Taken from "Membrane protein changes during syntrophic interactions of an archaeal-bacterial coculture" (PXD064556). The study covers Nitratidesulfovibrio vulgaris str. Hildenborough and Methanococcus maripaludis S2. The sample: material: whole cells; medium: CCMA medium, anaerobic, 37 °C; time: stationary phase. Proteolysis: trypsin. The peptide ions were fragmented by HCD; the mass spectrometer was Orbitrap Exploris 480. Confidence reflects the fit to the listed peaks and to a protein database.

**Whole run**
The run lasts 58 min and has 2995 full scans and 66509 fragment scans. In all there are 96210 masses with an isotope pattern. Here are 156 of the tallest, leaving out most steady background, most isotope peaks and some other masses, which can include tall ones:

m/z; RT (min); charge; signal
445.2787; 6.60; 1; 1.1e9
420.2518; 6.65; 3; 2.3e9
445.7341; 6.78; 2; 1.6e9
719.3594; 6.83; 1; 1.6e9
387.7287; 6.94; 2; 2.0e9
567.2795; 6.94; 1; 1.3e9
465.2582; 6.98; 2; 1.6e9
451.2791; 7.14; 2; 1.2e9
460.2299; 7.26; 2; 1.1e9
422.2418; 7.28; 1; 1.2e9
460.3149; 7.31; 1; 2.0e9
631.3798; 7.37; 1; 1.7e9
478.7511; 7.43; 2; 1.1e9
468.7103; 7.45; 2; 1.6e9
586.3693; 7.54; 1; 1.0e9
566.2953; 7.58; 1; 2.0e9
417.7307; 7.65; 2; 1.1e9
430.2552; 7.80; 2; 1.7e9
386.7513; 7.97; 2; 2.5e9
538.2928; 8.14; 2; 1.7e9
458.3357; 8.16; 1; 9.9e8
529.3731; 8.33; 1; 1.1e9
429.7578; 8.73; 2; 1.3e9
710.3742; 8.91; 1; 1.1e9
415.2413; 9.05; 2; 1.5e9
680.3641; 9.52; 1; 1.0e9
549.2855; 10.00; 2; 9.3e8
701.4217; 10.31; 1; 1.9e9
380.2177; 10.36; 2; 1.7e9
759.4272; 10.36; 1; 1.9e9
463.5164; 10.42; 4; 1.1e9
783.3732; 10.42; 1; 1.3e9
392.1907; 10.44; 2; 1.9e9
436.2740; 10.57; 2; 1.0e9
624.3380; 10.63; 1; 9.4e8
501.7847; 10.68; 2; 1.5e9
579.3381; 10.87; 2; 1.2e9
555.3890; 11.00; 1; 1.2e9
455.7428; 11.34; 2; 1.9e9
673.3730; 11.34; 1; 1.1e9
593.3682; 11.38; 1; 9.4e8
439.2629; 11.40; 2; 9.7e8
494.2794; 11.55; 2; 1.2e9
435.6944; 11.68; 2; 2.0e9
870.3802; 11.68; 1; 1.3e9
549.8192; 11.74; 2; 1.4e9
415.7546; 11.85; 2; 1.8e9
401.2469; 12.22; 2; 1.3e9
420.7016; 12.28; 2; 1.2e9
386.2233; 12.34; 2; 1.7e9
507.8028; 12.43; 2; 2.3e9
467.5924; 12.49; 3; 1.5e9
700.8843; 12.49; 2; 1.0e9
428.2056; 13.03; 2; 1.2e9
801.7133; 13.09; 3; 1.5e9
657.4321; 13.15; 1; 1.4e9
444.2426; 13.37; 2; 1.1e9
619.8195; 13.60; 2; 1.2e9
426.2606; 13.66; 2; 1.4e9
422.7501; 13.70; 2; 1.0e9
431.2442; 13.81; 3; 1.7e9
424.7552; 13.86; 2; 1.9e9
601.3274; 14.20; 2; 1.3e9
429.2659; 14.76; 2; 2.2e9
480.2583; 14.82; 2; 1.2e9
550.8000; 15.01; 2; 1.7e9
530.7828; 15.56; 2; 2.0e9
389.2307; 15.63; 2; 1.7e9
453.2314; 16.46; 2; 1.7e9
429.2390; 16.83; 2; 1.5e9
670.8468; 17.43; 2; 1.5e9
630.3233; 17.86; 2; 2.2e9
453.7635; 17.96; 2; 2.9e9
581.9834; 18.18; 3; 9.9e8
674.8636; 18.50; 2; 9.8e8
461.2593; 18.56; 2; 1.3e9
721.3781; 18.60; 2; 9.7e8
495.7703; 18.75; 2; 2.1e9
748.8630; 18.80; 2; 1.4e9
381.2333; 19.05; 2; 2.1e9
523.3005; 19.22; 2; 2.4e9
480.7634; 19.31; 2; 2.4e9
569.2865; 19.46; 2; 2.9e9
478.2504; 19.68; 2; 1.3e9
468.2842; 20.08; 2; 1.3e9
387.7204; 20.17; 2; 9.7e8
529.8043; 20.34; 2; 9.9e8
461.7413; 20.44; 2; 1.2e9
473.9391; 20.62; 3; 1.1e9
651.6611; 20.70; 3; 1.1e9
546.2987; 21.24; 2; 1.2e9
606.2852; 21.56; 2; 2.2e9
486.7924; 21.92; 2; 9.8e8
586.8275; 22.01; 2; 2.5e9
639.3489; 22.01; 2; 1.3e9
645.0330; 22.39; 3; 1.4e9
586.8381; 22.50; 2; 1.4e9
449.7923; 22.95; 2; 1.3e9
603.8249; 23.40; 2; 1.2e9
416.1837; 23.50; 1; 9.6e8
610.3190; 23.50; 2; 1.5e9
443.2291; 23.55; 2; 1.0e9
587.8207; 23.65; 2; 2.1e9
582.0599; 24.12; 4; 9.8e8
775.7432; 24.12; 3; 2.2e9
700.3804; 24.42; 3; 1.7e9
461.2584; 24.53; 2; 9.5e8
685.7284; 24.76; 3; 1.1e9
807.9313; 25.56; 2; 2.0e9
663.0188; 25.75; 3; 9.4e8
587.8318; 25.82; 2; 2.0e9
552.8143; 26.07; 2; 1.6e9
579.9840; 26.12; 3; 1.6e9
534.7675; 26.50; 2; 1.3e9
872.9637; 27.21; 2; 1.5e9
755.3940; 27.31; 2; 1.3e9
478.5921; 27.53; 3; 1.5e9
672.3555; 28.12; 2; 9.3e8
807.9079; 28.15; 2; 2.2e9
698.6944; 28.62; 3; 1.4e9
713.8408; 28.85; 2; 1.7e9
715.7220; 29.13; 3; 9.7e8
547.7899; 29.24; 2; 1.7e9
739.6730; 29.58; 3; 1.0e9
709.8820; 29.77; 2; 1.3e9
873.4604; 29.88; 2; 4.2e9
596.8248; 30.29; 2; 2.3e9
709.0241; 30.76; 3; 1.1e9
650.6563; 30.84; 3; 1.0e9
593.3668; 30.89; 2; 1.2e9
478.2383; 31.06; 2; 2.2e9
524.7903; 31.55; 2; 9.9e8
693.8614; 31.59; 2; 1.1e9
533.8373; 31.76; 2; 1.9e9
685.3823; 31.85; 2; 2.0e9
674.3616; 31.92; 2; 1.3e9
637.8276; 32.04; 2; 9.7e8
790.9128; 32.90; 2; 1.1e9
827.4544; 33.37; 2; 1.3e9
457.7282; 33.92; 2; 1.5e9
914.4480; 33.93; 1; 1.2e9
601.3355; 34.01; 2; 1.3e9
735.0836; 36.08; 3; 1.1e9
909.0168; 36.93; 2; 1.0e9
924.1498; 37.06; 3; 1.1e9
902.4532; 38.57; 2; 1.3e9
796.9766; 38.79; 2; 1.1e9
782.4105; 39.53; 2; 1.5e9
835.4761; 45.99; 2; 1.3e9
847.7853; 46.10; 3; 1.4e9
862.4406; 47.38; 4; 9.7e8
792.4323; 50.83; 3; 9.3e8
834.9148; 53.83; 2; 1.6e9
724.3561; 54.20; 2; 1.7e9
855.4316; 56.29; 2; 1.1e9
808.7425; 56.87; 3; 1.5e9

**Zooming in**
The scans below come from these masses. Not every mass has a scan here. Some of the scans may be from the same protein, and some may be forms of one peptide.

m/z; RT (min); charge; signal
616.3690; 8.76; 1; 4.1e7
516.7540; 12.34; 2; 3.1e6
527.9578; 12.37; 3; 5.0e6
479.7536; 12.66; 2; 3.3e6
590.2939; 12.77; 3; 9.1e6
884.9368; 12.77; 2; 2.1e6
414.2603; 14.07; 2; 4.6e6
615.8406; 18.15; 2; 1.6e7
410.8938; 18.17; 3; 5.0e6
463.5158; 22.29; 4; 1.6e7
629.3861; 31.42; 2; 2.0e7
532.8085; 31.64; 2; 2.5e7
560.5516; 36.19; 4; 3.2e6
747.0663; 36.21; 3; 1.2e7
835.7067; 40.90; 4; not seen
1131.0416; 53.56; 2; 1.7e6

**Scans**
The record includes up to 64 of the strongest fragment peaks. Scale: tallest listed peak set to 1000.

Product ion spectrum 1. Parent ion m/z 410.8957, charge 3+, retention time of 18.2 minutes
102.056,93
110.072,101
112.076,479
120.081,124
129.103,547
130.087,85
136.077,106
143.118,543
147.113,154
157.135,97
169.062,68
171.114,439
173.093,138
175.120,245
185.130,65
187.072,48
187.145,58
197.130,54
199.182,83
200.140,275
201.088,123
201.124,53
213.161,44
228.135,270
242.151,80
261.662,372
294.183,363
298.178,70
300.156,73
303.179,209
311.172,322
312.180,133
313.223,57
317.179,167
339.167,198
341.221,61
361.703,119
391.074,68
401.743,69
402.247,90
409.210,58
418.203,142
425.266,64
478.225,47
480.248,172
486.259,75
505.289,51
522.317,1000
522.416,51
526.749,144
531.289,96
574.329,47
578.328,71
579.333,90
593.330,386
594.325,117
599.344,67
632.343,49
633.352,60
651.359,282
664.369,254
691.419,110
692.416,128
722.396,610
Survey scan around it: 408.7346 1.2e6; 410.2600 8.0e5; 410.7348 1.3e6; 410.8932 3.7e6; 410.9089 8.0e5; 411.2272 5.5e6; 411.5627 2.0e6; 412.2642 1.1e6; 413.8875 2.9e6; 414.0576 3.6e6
Sequence: KLEDLTIDQR - 90%
Source protein: tRNA pseudouridine synthase Pus10 (pus10, Q6M124, Methanococcus maripaludis)
Peaks accounted for: 175.120: y1 +R, 303.179: y2 +Q, 418.203: y3 +D, 531.289: y4 +I, 632.343: y5 +T, 486.259: b4, 599.344: b5 +L, 102.056: imm(E)

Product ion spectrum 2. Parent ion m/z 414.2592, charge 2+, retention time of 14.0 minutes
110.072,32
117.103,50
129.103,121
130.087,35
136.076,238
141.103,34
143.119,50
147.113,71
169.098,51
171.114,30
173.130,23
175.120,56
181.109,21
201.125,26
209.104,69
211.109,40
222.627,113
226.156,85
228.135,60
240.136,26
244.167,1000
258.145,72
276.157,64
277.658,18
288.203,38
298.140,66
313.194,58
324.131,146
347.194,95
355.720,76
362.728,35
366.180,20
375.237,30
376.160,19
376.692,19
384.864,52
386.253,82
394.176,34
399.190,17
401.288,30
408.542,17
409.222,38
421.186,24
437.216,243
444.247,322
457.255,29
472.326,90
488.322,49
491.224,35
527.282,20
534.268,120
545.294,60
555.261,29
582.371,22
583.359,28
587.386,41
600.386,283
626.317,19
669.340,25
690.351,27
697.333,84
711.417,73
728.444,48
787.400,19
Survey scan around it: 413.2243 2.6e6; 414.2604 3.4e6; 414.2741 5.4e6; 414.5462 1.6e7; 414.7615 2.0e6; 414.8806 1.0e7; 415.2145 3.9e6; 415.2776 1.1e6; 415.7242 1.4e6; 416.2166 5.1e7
Sequence: VQQALLR - 99%
Source protein: HAMP domain/sigma-54 interaction domain protein (DVU_0151, Q72FR2, Nitratidesulfovibrio vulgaris)
Peaks accounted for: 175.120: y1 +R, 288.203: y2 +L, 401.288: y3 +L, 472.326: y4 +A, 600.386: y5 +Q, 728.444: y6 +Q, 228.135: b2 +VQ, 583.359: y5-NH3, 711.417: y6-NH3, 211.109: b2-NH3, 409.222: b4-H2O
Probable second peptide in the scan: AHDLPYTPAEK, charge 3, m/z 414.55; its peaks: 147.113: y1, 209.104: b2, 276.157: y2, 324.131: b3, 347.194: y3, 437.216: b4, 444.247: y4, 534.268: b5, 545.294: y5, 697.333: b6

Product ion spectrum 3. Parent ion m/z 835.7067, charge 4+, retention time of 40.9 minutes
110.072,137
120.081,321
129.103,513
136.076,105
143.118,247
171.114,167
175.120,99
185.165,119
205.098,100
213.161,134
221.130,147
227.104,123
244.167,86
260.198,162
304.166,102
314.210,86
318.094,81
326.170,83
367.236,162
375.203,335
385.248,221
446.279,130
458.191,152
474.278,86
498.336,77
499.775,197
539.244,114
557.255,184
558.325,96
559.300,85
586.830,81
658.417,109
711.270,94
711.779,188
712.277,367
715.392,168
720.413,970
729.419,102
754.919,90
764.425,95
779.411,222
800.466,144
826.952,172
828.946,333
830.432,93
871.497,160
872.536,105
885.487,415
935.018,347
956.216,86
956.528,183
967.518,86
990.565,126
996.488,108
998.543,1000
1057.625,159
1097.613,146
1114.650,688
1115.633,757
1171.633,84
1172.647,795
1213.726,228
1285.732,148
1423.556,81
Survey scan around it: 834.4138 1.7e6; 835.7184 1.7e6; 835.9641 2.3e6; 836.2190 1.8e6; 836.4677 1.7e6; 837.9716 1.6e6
Sequence: AVFGVPDTLVDAVRPGAHLDVLVPSVGVAQQGR - 90%
Source protein: Efflux transporter, RND family, MFP subunit (DVU_0058, Q72G05, Nitratidesulfovibrio vulgaris)
Peaks accounted for: 175.120: y1 +R, 559.300: y5, 715.392: y7 +GV, 998.543: y10 +PSV, 499.775: y10 2+, 1097.613: y11 +V, 885.487: y26 3+, 171.114: b2 +AV, 375.203: b4 +FG, 474.278: b5 +V, 1171.633: b23 2+, 143.118: a2, 446.279: a5, 304.166: VFG internal, 314.210: TLV internal, 110.072: imm(H), 120.081: imm(F)

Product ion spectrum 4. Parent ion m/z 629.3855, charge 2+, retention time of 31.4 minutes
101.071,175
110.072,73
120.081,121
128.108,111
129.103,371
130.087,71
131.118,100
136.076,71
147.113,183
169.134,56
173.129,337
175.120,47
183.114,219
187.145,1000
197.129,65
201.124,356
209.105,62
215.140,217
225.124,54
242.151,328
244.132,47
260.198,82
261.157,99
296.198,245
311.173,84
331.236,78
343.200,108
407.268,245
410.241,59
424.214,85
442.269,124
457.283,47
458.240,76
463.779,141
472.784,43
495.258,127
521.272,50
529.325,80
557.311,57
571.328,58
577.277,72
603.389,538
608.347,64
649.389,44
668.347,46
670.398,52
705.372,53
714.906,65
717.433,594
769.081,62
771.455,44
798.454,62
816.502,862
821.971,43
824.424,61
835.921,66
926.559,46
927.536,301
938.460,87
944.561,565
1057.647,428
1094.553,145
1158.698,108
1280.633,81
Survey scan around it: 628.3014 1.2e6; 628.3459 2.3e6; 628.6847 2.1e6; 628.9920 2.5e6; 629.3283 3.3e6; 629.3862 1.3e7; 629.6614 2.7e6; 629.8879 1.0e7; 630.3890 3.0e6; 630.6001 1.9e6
Sequence: VTLQVNPVFIK - 99%
Source protein: tRNA pseudouridine synthase Pus10 (pus10, Q6M124, Methanococcus maripaludis)
Peaks accounted for: 147.113: y1 +K, 260.198: y2 +I, 407.268: y3 +F, 603.389: y5 +PV, 717.433: y6 +N, 816.502: y7 +V, 944.561: y8 +Q, 472.784: y8 2+, 1057.647: y9 +L, 529.325: y9 2+, 1158.698: y10 +T, 201.124: b2 +VT, 442.269: b4 +LQ, 129.103: y1-H2O, 130.087: y1-NH3, 927.536: y8-NH3, 183.114: b2-H2O, 296.198: b3-H2O, 173.129: a2, 169.134: PV-CO internal, 187.145: TL-CO internal, 197.129: PV internal, 215.140: TL internal, 242.151: LQ internal, 311.173: VNP internal, 343.200: TLQ internal, 410.241: VNPV internal, 457.283: PVFI internal, 458.240: NPVF internal, 101.071: imm(Q), 120.081: imm(F)

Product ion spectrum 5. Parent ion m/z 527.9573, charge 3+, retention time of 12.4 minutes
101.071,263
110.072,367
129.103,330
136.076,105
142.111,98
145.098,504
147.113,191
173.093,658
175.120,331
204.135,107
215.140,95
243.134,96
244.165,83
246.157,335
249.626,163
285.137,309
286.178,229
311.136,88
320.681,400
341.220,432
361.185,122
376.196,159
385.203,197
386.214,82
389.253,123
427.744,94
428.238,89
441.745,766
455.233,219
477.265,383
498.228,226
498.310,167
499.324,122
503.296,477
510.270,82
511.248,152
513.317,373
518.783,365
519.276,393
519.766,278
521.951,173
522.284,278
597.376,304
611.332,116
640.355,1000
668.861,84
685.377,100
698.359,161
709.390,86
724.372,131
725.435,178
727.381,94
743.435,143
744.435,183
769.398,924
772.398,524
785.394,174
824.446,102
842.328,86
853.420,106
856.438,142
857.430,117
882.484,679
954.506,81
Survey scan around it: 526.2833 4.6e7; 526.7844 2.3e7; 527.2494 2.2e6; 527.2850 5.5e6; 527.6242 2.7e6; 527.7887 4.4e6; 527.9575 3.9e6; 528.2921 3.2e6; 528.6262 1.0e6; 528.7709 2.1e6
Sequence: LREVVQASSLHDAR as its M+1 isotope - 99%
Source protein: HAMP domain/sigma-54 interaction domain protein (DVU_0151, Q72FR2, Nitratidesulfovibrio vulgaris)
Peaks accounted for: 175.120: y1 +R, 246.157: y2 +A, 361.185: y3 +D, 249.626: y4 2+ +H, 611.332: y5 +L, 698.359: y6 +S, 785.394: y7 +S, 856.438: y8 +A, 498.310: b4, 597.376: b5 +V, 725.435: b6 +Q, 477.265: b9-NH3 2+, 521.951: prec-NH3 3+, 101.071: imm(Q), 110.072: imm(H), 522.284: prec-NH3 3+ 13C

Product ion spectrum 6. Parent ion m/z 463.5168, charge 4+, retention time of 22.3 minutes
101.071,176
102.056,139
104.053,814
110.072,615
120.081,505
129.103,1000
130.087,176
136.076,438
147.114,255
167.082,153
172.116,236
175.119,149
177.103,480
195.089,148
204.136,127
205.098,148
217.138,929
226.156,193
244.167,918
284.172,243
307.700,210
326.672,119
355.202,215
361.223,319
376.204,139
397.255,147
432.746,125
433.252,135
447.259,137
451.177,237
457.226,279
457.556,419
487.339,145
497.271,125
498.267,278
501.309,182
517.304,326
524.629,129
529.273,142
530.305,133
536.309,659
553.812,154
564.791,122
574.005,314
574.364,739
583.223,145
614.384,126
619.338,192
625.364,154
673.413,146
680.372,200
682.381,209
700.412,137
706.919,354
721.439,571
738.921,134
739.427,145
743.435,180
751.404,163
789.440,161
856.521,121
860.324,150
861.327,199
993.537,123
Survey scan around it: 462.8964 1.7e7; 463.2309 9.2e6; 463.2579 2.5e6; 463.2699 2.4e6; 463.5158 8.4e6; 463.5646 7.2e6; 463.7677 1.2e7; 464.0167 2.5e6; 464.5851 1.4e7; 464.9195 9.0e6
Sequence: MLGHGRPFVIEIKEPK - 99%
Source protein: tRNA pseudouridine synthase Pus10 (pus10, Q6M124, Methanococcus maripaludis)
Peaks accounted for: 147.114: y1 +K, 244.167: y2 +P, 501.309: y4 +KE, 614.384: y5 +I, 307.700: y5 2+, 743.435: y6 +E, 856.521: y7 +I, 706.919: y12 2+, 517.304: y13 3+ +H, 536.309: y14 3+ +G, 574.005: y15 3+ +L, 326.672: b6 2+, 498.267: b9 2+ +PFV, 619.338: b11 2+ +IE, 129.103: y1-H2O, 130.087: y1-NH3, 226.156: y2-H2O, 355.202: y3-H2O, 217.138: a2, 195.089: GH internal, 102.056: imm(E), 104.053: imm(M), 110.072: imm(H), 120.081: imm(F)

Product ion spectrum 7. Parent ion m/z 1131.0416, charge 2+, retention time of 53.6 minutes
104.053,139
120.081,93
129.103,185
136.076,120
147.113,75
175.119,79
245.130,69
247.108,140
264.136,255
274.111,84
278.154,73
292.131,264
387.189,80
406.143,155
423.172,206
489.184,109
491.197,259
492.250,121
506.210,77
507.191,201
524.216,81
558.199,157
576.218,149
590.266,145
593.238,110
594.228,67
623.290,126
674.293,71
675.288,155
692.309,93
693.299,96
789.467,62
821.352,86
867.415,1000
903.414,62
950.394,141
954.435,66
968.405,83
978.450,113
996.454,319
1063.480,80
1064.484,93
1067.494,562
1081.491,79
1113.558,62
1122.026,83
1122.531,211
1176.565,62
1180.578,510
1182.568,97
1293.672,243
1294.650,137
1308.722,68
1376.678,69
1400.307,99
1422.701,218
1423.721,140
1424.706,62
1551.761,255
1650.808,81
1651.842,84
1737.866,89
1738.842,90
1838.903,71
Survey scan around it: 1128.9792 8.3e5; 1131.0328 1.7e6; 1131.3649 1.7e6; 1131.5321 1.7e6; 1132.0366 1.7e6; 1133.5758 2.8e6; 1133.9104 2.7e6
Sequence: QYMTSVEEIIAEPFMDVMK - 99%
Source protein: tRNA pseudouridine synthase Pus10 (pus10, Q6M124, Methanococcus maripaludis)
Peaks accounted for: 147.113: y1 +K, 278.154: y2 +M, 492.250: y4 +DV, 623.290: y5 +M, 867.415: y7 +PF, 996.454: y8 +E, 1067.494: y9 +A, 1180.578: y10 +I, 1293.672: y11 +I, 1422.701: y12 +E, 1551.761: y13 +E, 1650.808: y14 +V, 1737.866: y15 +S, 1838.903: y16 +T, 292.131: b2 +QY, 423.172: b3 +M, 524.216: b4 +T, 968.405: b8, 1081.491: b9 +I, 129.103: y1-H2O, 978.450: y8-H2O, 406.143: b3-NH3, 506.210: b4-H2O, 507.191: b4-NH3, 593.238: b5-H2O, 594.228: b5-NH3, 692.309: b6-H2O, 693.299: b6-NH3, 821.352: b7-H2O, 950.394: b8-H2O, 1063.480: b9-H2O, 1176.565: b10-H2O, 264.136: a2, 1122.026: prec-H2O 2+, 1122.531: prec-NH3 2+, 245.130: PF internal, 491.197: PFMD internal, 590.266: PFMDV internal, 104.053: imm(M), 120.081: imm(F), 136.076: imm(Y), 1064.484: b9-H2O 13C

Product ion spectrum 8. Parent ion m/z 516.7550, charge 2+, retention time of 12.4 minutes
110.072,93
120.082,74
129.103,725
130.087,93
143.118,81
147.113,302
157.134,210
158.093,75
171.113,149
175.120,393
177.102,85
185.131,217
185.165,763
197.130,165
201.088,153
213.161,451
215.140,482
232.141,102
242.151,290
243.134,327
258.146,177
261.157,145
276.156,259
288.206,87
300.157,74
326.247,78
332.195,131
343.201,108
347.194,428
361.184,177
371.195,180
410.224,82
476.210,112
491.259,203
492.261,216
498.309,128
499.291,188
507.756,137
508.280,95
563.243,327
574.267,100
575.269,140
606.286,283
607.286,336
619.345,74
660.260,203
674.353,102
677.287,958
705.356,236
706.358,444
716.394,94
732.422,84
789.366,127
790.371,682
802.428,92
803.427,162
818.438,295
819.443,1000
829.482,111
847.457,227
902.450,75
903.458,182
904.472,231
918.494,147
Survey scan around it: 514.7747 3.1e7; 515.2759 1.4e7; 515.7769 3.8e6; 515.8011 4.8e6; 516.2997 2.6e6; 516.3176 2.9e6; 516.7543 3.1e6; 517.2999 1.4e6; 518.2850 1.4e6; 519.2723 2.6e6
Sequence: ELINSDEGR - 99%
Source protein: tRNA pseudouridine synthase Pus10 (pus10, Q6M124, Methanococcus maripaludis)
Peaks accounted for: 175.120: y1 +R, 232.141: y2 +G, 361.184: y3 +E, 476.210: y4 +D, 563.243: y5 +S, 677.287: y6 +N, 790.371: y7 +I, 903.458: y8 +L, 243.134: b2 +EL, 158.093: y1-NH3, 660.260: y6-NH3, 215.140: a2

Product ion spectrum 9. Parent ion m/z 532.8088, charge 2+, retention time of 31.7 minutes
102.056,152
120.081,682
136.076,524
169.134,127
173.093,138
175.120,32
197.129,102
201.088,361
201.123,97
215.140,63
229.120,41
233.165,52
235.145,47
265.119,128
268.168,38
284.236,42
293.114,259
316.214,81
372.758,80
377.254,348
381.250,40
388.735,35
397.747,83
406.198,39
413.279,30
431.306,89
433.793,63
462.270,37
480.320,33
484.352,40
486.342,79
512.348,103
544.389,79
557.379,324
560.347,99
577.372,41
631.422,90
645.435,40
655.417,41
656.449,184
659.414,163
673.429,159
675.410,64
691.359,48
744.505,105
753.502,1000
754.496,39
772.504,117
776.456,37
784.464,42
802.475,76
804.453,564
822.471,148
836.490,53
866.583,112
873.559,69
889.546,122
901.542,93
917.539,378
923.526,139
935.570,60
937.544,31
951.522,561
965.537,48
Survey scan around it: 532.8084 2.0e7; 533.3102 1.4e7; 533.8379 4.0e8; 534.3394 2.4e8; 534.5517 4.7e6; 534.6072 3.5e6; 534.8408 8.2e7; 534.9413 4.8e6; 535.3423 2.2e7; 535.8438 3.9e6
Sequence: EYLDKIKR - 90%
Source protein: DNA double-strand break repair Rad50 ATPase (rad50, P62134, Methanococcus maripaludis)
Peaks accounted for: 175.120: y1 +R, 544.389: y4 +KIK, 659.414: y5 +D, 772.504: y6 +L, 935.570: y7 +Y, 293.114: b2 +EY, 406.198: b3 +L, 754.496: y6-H2O, 102.056: a1, 265.119: a2, 136.076: imm(Y)

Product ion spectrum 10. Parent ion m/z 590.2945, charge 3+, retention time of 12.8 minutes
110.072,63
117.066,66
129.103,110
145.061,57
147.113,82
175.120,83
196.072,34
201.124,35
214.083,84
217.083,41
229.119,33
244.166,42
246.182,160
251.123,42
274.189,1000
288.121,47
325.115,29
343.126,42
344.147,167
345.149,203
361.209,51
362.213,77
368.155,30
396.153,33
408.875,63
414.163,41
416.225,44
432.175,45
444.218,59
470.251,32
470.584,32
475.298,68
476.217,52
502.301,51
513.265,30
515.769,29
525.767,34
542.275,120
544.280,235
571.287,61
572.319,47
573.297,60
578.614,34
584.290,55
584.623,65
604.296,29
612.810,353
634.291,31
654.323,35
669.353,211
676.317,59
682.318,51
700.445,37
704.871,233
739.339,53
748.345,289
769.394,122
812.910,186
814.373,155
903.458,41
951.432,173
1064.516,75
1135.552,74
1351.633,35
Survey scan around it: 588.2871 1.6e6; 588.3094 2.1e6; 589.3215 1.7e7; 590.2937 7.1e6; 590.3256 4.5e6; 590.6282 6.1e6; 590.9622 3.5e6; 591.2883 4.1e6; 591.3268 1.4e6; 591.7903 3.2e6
Sequence: GSSEALHGAGREDIDVR - 99%
Source protein: tRNA pseudouridine synthase Pus10 (pus10, Q6M124, Methanococcus maripaludis)
Peaks accounted for: 175.120: y1 +R, 274.189: y2 +V, 502.301: y4 +ID, 515.769: y9 2+, 544.280: y10 2+ +G, 612.810: y11 2+ +H, 669.353: y12 2+ +L, 704.871: y13 2+ +A, 769.394: y14 2+ +E, 513.265: y14 3+, 812.910: y15 2+ +S, 542.275: y15 3+, 571.287: y16 3+ +S, 145.061: b2 +GS, 432.175: b5 +SEA, 682.318: b7 +LH, 739.339: b8 +G, 634.291: b13 2+, 748.345: b15 2+ +ID, 604.296: y11-NH3 2+, 214.083: b3-H2O, 343.126: b4-H2O, 414.163: b5-H2O, 117.066: a2, 654.323: a7, 584.290: prec-H2O 3+, 584.623: prec-NH3 3+, 201.124: DI-CO internal, 217.083: SE internal, 229.119: DI internal, 288.121: SEA internal, 344.147: DID internal, 110.072: imm(H)

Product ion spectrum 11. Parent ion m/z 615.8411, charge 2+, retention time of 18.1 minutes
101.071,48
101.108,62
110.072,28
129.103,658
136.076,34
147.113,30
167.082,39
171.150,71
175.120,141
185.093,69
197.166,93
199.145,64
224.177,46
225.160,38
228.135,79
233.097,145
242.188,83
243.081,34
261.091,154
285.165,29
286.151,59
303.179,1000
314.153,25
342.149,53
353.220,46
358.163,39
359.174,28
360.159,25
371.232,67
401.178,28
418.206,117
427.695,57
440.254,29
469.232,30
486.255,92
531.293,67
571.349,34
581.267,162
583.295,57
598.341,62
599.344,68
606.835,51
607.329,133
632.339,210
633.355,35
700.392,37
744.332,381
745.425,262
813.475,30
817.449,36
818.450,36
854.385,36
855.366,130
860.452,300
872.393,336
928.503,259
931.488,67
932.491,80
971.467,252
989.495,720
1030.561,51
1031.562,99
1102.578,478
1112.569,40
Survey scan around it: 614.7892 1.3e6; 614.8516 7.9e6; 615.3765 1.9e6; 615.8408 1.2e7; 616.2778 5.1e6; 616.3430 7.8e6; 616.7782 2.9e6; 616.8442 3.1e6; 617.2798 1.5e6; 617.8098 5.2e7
The same neutral mass as scan 1, at another charge and at about the same time. Shared peaks include scan 1's b4, b5, y1, y2, y3, y4 and y5.
Sequence: KLEDLTIDQR - 99%
Source protein: tRNA pseudouridine synthase Pus10 (pus10, Q6M124, Methanococcus maripaludis)
Peaks accounted for: 175.120: y1 +R, 303.179: y2 +Q, 418.206: y3 +D, 531.293: y4 +I, 632.339: y5 +T, 745.425: y6 +L, 860.452: y7 +D, 989.495: y8 +E, 1102.578: y9 +L, 242.188: b2 +KL, 371.232: b3 +E, 486.255: b4 +D, 599.344: b5 +L, 700.392: b6 +T, 813.475: b7 +I, 928.503: b8 +D, 286.151: y2-NH3, 401.178: y3-NH3, 224.177: b2-H2O, 225.160: b2-NH3, 353.220: b3-H2O, 469.232: b4-NH3, 101.108: a1, 571.349: a5, 606.835: prec-H2O 2+, 607.329: prec-NH3 2+, 358.163: LED internal, 101.071: imm(Q)
Probable second peptide in the scan: EMVQYYDQR, charge 2, m/z 616.28; its peaks: 261.091: b2, 360.159: b3, 581.267: y4, 744.332: y5, 872.393: y6, 971.467: y7

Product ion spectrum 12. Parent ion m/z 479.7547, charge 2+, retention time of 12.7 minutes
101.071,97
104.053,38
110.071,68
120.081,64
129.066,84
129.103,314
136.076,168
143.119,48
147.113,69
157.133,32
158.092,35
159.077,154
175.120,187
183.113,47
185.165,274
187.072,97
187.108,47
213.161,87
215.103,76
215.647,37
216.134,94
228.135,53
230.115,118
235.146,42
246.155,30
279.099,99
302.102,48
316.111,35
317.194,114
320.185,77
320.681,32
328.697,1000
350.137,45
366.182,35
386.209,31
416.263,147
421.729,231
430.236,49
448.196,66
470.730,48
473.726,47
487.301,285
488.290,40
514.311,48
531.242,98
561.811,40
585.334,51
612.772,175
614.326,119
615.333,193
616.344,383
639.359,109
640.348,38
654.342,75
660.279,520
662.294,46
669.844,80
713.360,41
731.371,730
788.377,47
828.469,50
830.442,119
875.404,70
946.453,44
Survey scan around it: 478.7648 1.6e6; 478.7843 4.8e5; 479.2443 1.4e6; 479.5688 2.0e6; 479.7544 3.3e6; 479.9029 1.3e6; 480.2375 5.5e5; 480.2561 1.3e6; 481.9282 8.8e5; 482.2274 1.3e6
Sequence: GAVDEAVAAR - 99%
Source protein: Efflux transporter, RND family, MFP subunit (DVU_0058, Q72G05, Nitratidesulfovibrio vulgaris)
Peaks accounted for: 175.120: y1 +R, 246.155: y2 +A, 317.194: y3 +A, 416.263: y4 +V, 487.301: y5 +A, 616.344: y6 +E, 731.371: y7 +D, 830.442: y8 +V, 129.066: b2 +GA, 228.135: b3 +V, 158.092: y1-NH3, 101.071: a2

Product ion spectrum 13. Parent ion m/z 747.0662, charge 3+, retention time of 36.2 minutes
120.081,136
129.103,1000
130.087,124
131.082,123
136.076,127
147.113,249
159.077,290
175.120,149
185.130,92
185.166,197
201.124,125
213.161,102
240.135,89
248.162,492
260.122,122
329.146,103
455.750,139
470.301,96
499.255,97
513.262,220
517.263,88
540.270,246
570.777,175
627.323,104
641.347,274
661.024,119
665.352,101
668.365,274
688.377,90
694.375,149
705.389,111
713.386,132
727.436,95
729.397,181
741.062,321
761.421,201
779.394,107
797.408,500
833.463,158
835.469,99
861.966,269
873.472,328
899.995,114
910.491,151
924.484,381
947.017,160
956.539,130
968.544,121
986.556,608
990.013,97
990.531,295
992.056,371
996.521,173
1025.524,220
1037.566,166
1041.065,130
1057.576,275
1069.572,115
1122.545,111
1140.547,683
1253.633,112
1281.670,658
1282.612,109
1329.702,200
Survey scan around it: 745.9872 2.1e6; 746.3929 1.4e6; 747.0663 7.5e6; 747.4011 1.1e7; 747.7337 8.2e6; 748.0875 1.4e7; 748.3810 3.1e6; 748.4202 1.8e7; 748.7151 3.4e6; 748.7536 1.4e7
Sequence: TGTSGIKLDLIDDIEKYETK - 99%
Source protein: tRNA pseudouridine synthase Pus10 (pus10, Q6M124, Methanococcus maripaludis)
Peaks accounted for: 147.113: y1 +K, 248.162: y2 +T, 540.270: y4 +YE, 668.365: y5 +K, 797.408: y6 +E, 910.491: y7 +I, 455.750: y7 2+, 1025.524: y8 +D, 513.262: y8 2+, 1140.547: y9 +D, 570.777: y9 2+, 1253.633: y10 +I, 627.323: y10 2+, 861.966: y14 2+, 947.017: y16 2+ +GI, 990.531: y17 2+ +S, 1041.065: y18 2+ +T, 694.375: y18 3+, 1069.572: y19 2+ +G, 159.077: b2 +TG, 260.122: b3 +T, 517.263: b6 +SGI, 873.472: b9 +KLD, 986.556: b10 +L, 1329.702: b13 +IDD, 665.352: b13 2+, 996.521: b18 2+, 129.103: y1-H2O, 130.087: y1-NH3, 779.394: y6-H2O, 1122.545: y9-H2O, 329.146: b4-H2O, 499.255: b6-H2O, 968.544: b10-H2O, 713.386: b14-NH3 2+, 131.082: a2, 741.062: prec-H2O 3+, 470.301: IKLD internal, 136.076: imm(Y)

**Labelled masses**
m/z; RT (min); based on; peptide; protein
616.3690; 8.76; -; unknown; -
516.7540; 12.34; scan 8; ELINSDEGR; pus10
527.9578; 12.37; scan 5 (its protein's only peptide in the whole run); LREVVQASSLHDAR as its M+1 isotope; HAMP domain/sigma-54 interaction domain protein (Q72FR2) (rests on one peptide)
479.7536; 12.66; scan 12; GAVDEAVAAR; Efflux transporter, RND family, MFP subunit (Q72G05)
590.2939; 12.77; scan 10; GSSEALHGAGREDIDVR; pus10
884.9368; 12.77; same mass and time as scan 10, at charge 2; GSSEALHGAGREDIDVR; pus10
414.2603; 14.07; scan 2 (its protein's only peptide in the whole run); VQQALLR; HAMP domain/sigma-54 interaction domain protein (Q72FR2) (rests on one peptide)
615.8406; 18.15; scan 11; KLEDLTIDQR; pus10
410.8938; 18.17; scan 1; KLEDLTIDQR; pus10
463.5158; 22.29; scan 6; MLGHGRPFVIEIKEPK; pus10
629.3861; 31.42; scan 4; VTLQVNPVFIK; pus10
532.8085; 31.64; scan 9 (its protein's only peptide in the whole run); EYLDKIKR; rad50 (rests on one peptide)
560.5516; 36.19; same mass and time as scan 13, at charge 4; TGTSGIKLDLIDDIEKYETK; pus10
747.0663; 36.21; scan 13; TGTSGIKLDLIDDIEKYETK; pus10
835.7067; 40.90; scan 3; AVFGVPDTLVDAVRPGAHLDVLVPSVGVAQQGR; Efflux transporter, RND family, MFP subunit (Q72G05)
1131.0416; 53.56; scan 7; QYMTSVEEIIAEPFMDVMK; pus10

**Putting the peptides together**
- Scans 1, 4, 6, 7, 8, 10, 11 and 13: 7 peptides of tRNA pseudouridine synthase Pus10 (pus10, Q6M124, Methanococcus maripaludis). These scans cover residues 86-105, 216-226, 260-311, 376-385 and 430-438 of its 470 residues.
- Scans 2 and 5: 2 peptides of HAMP domain/sigma-54 interaction domain protein (DVU_0151, Q72FR2, Nitratidesulfovibrio vulgaris). These scans cover residues 442-455 and 597-603 of its 957 residues.
- Scans 3 and 12: 2 peptides of Efflux transporter, RND family, MFP subunit (DVU_0058, Q72G05, Nitratidesulfovibrio vulgaris). These scans cover residues 118-127 and 220-252 of its 383 residues.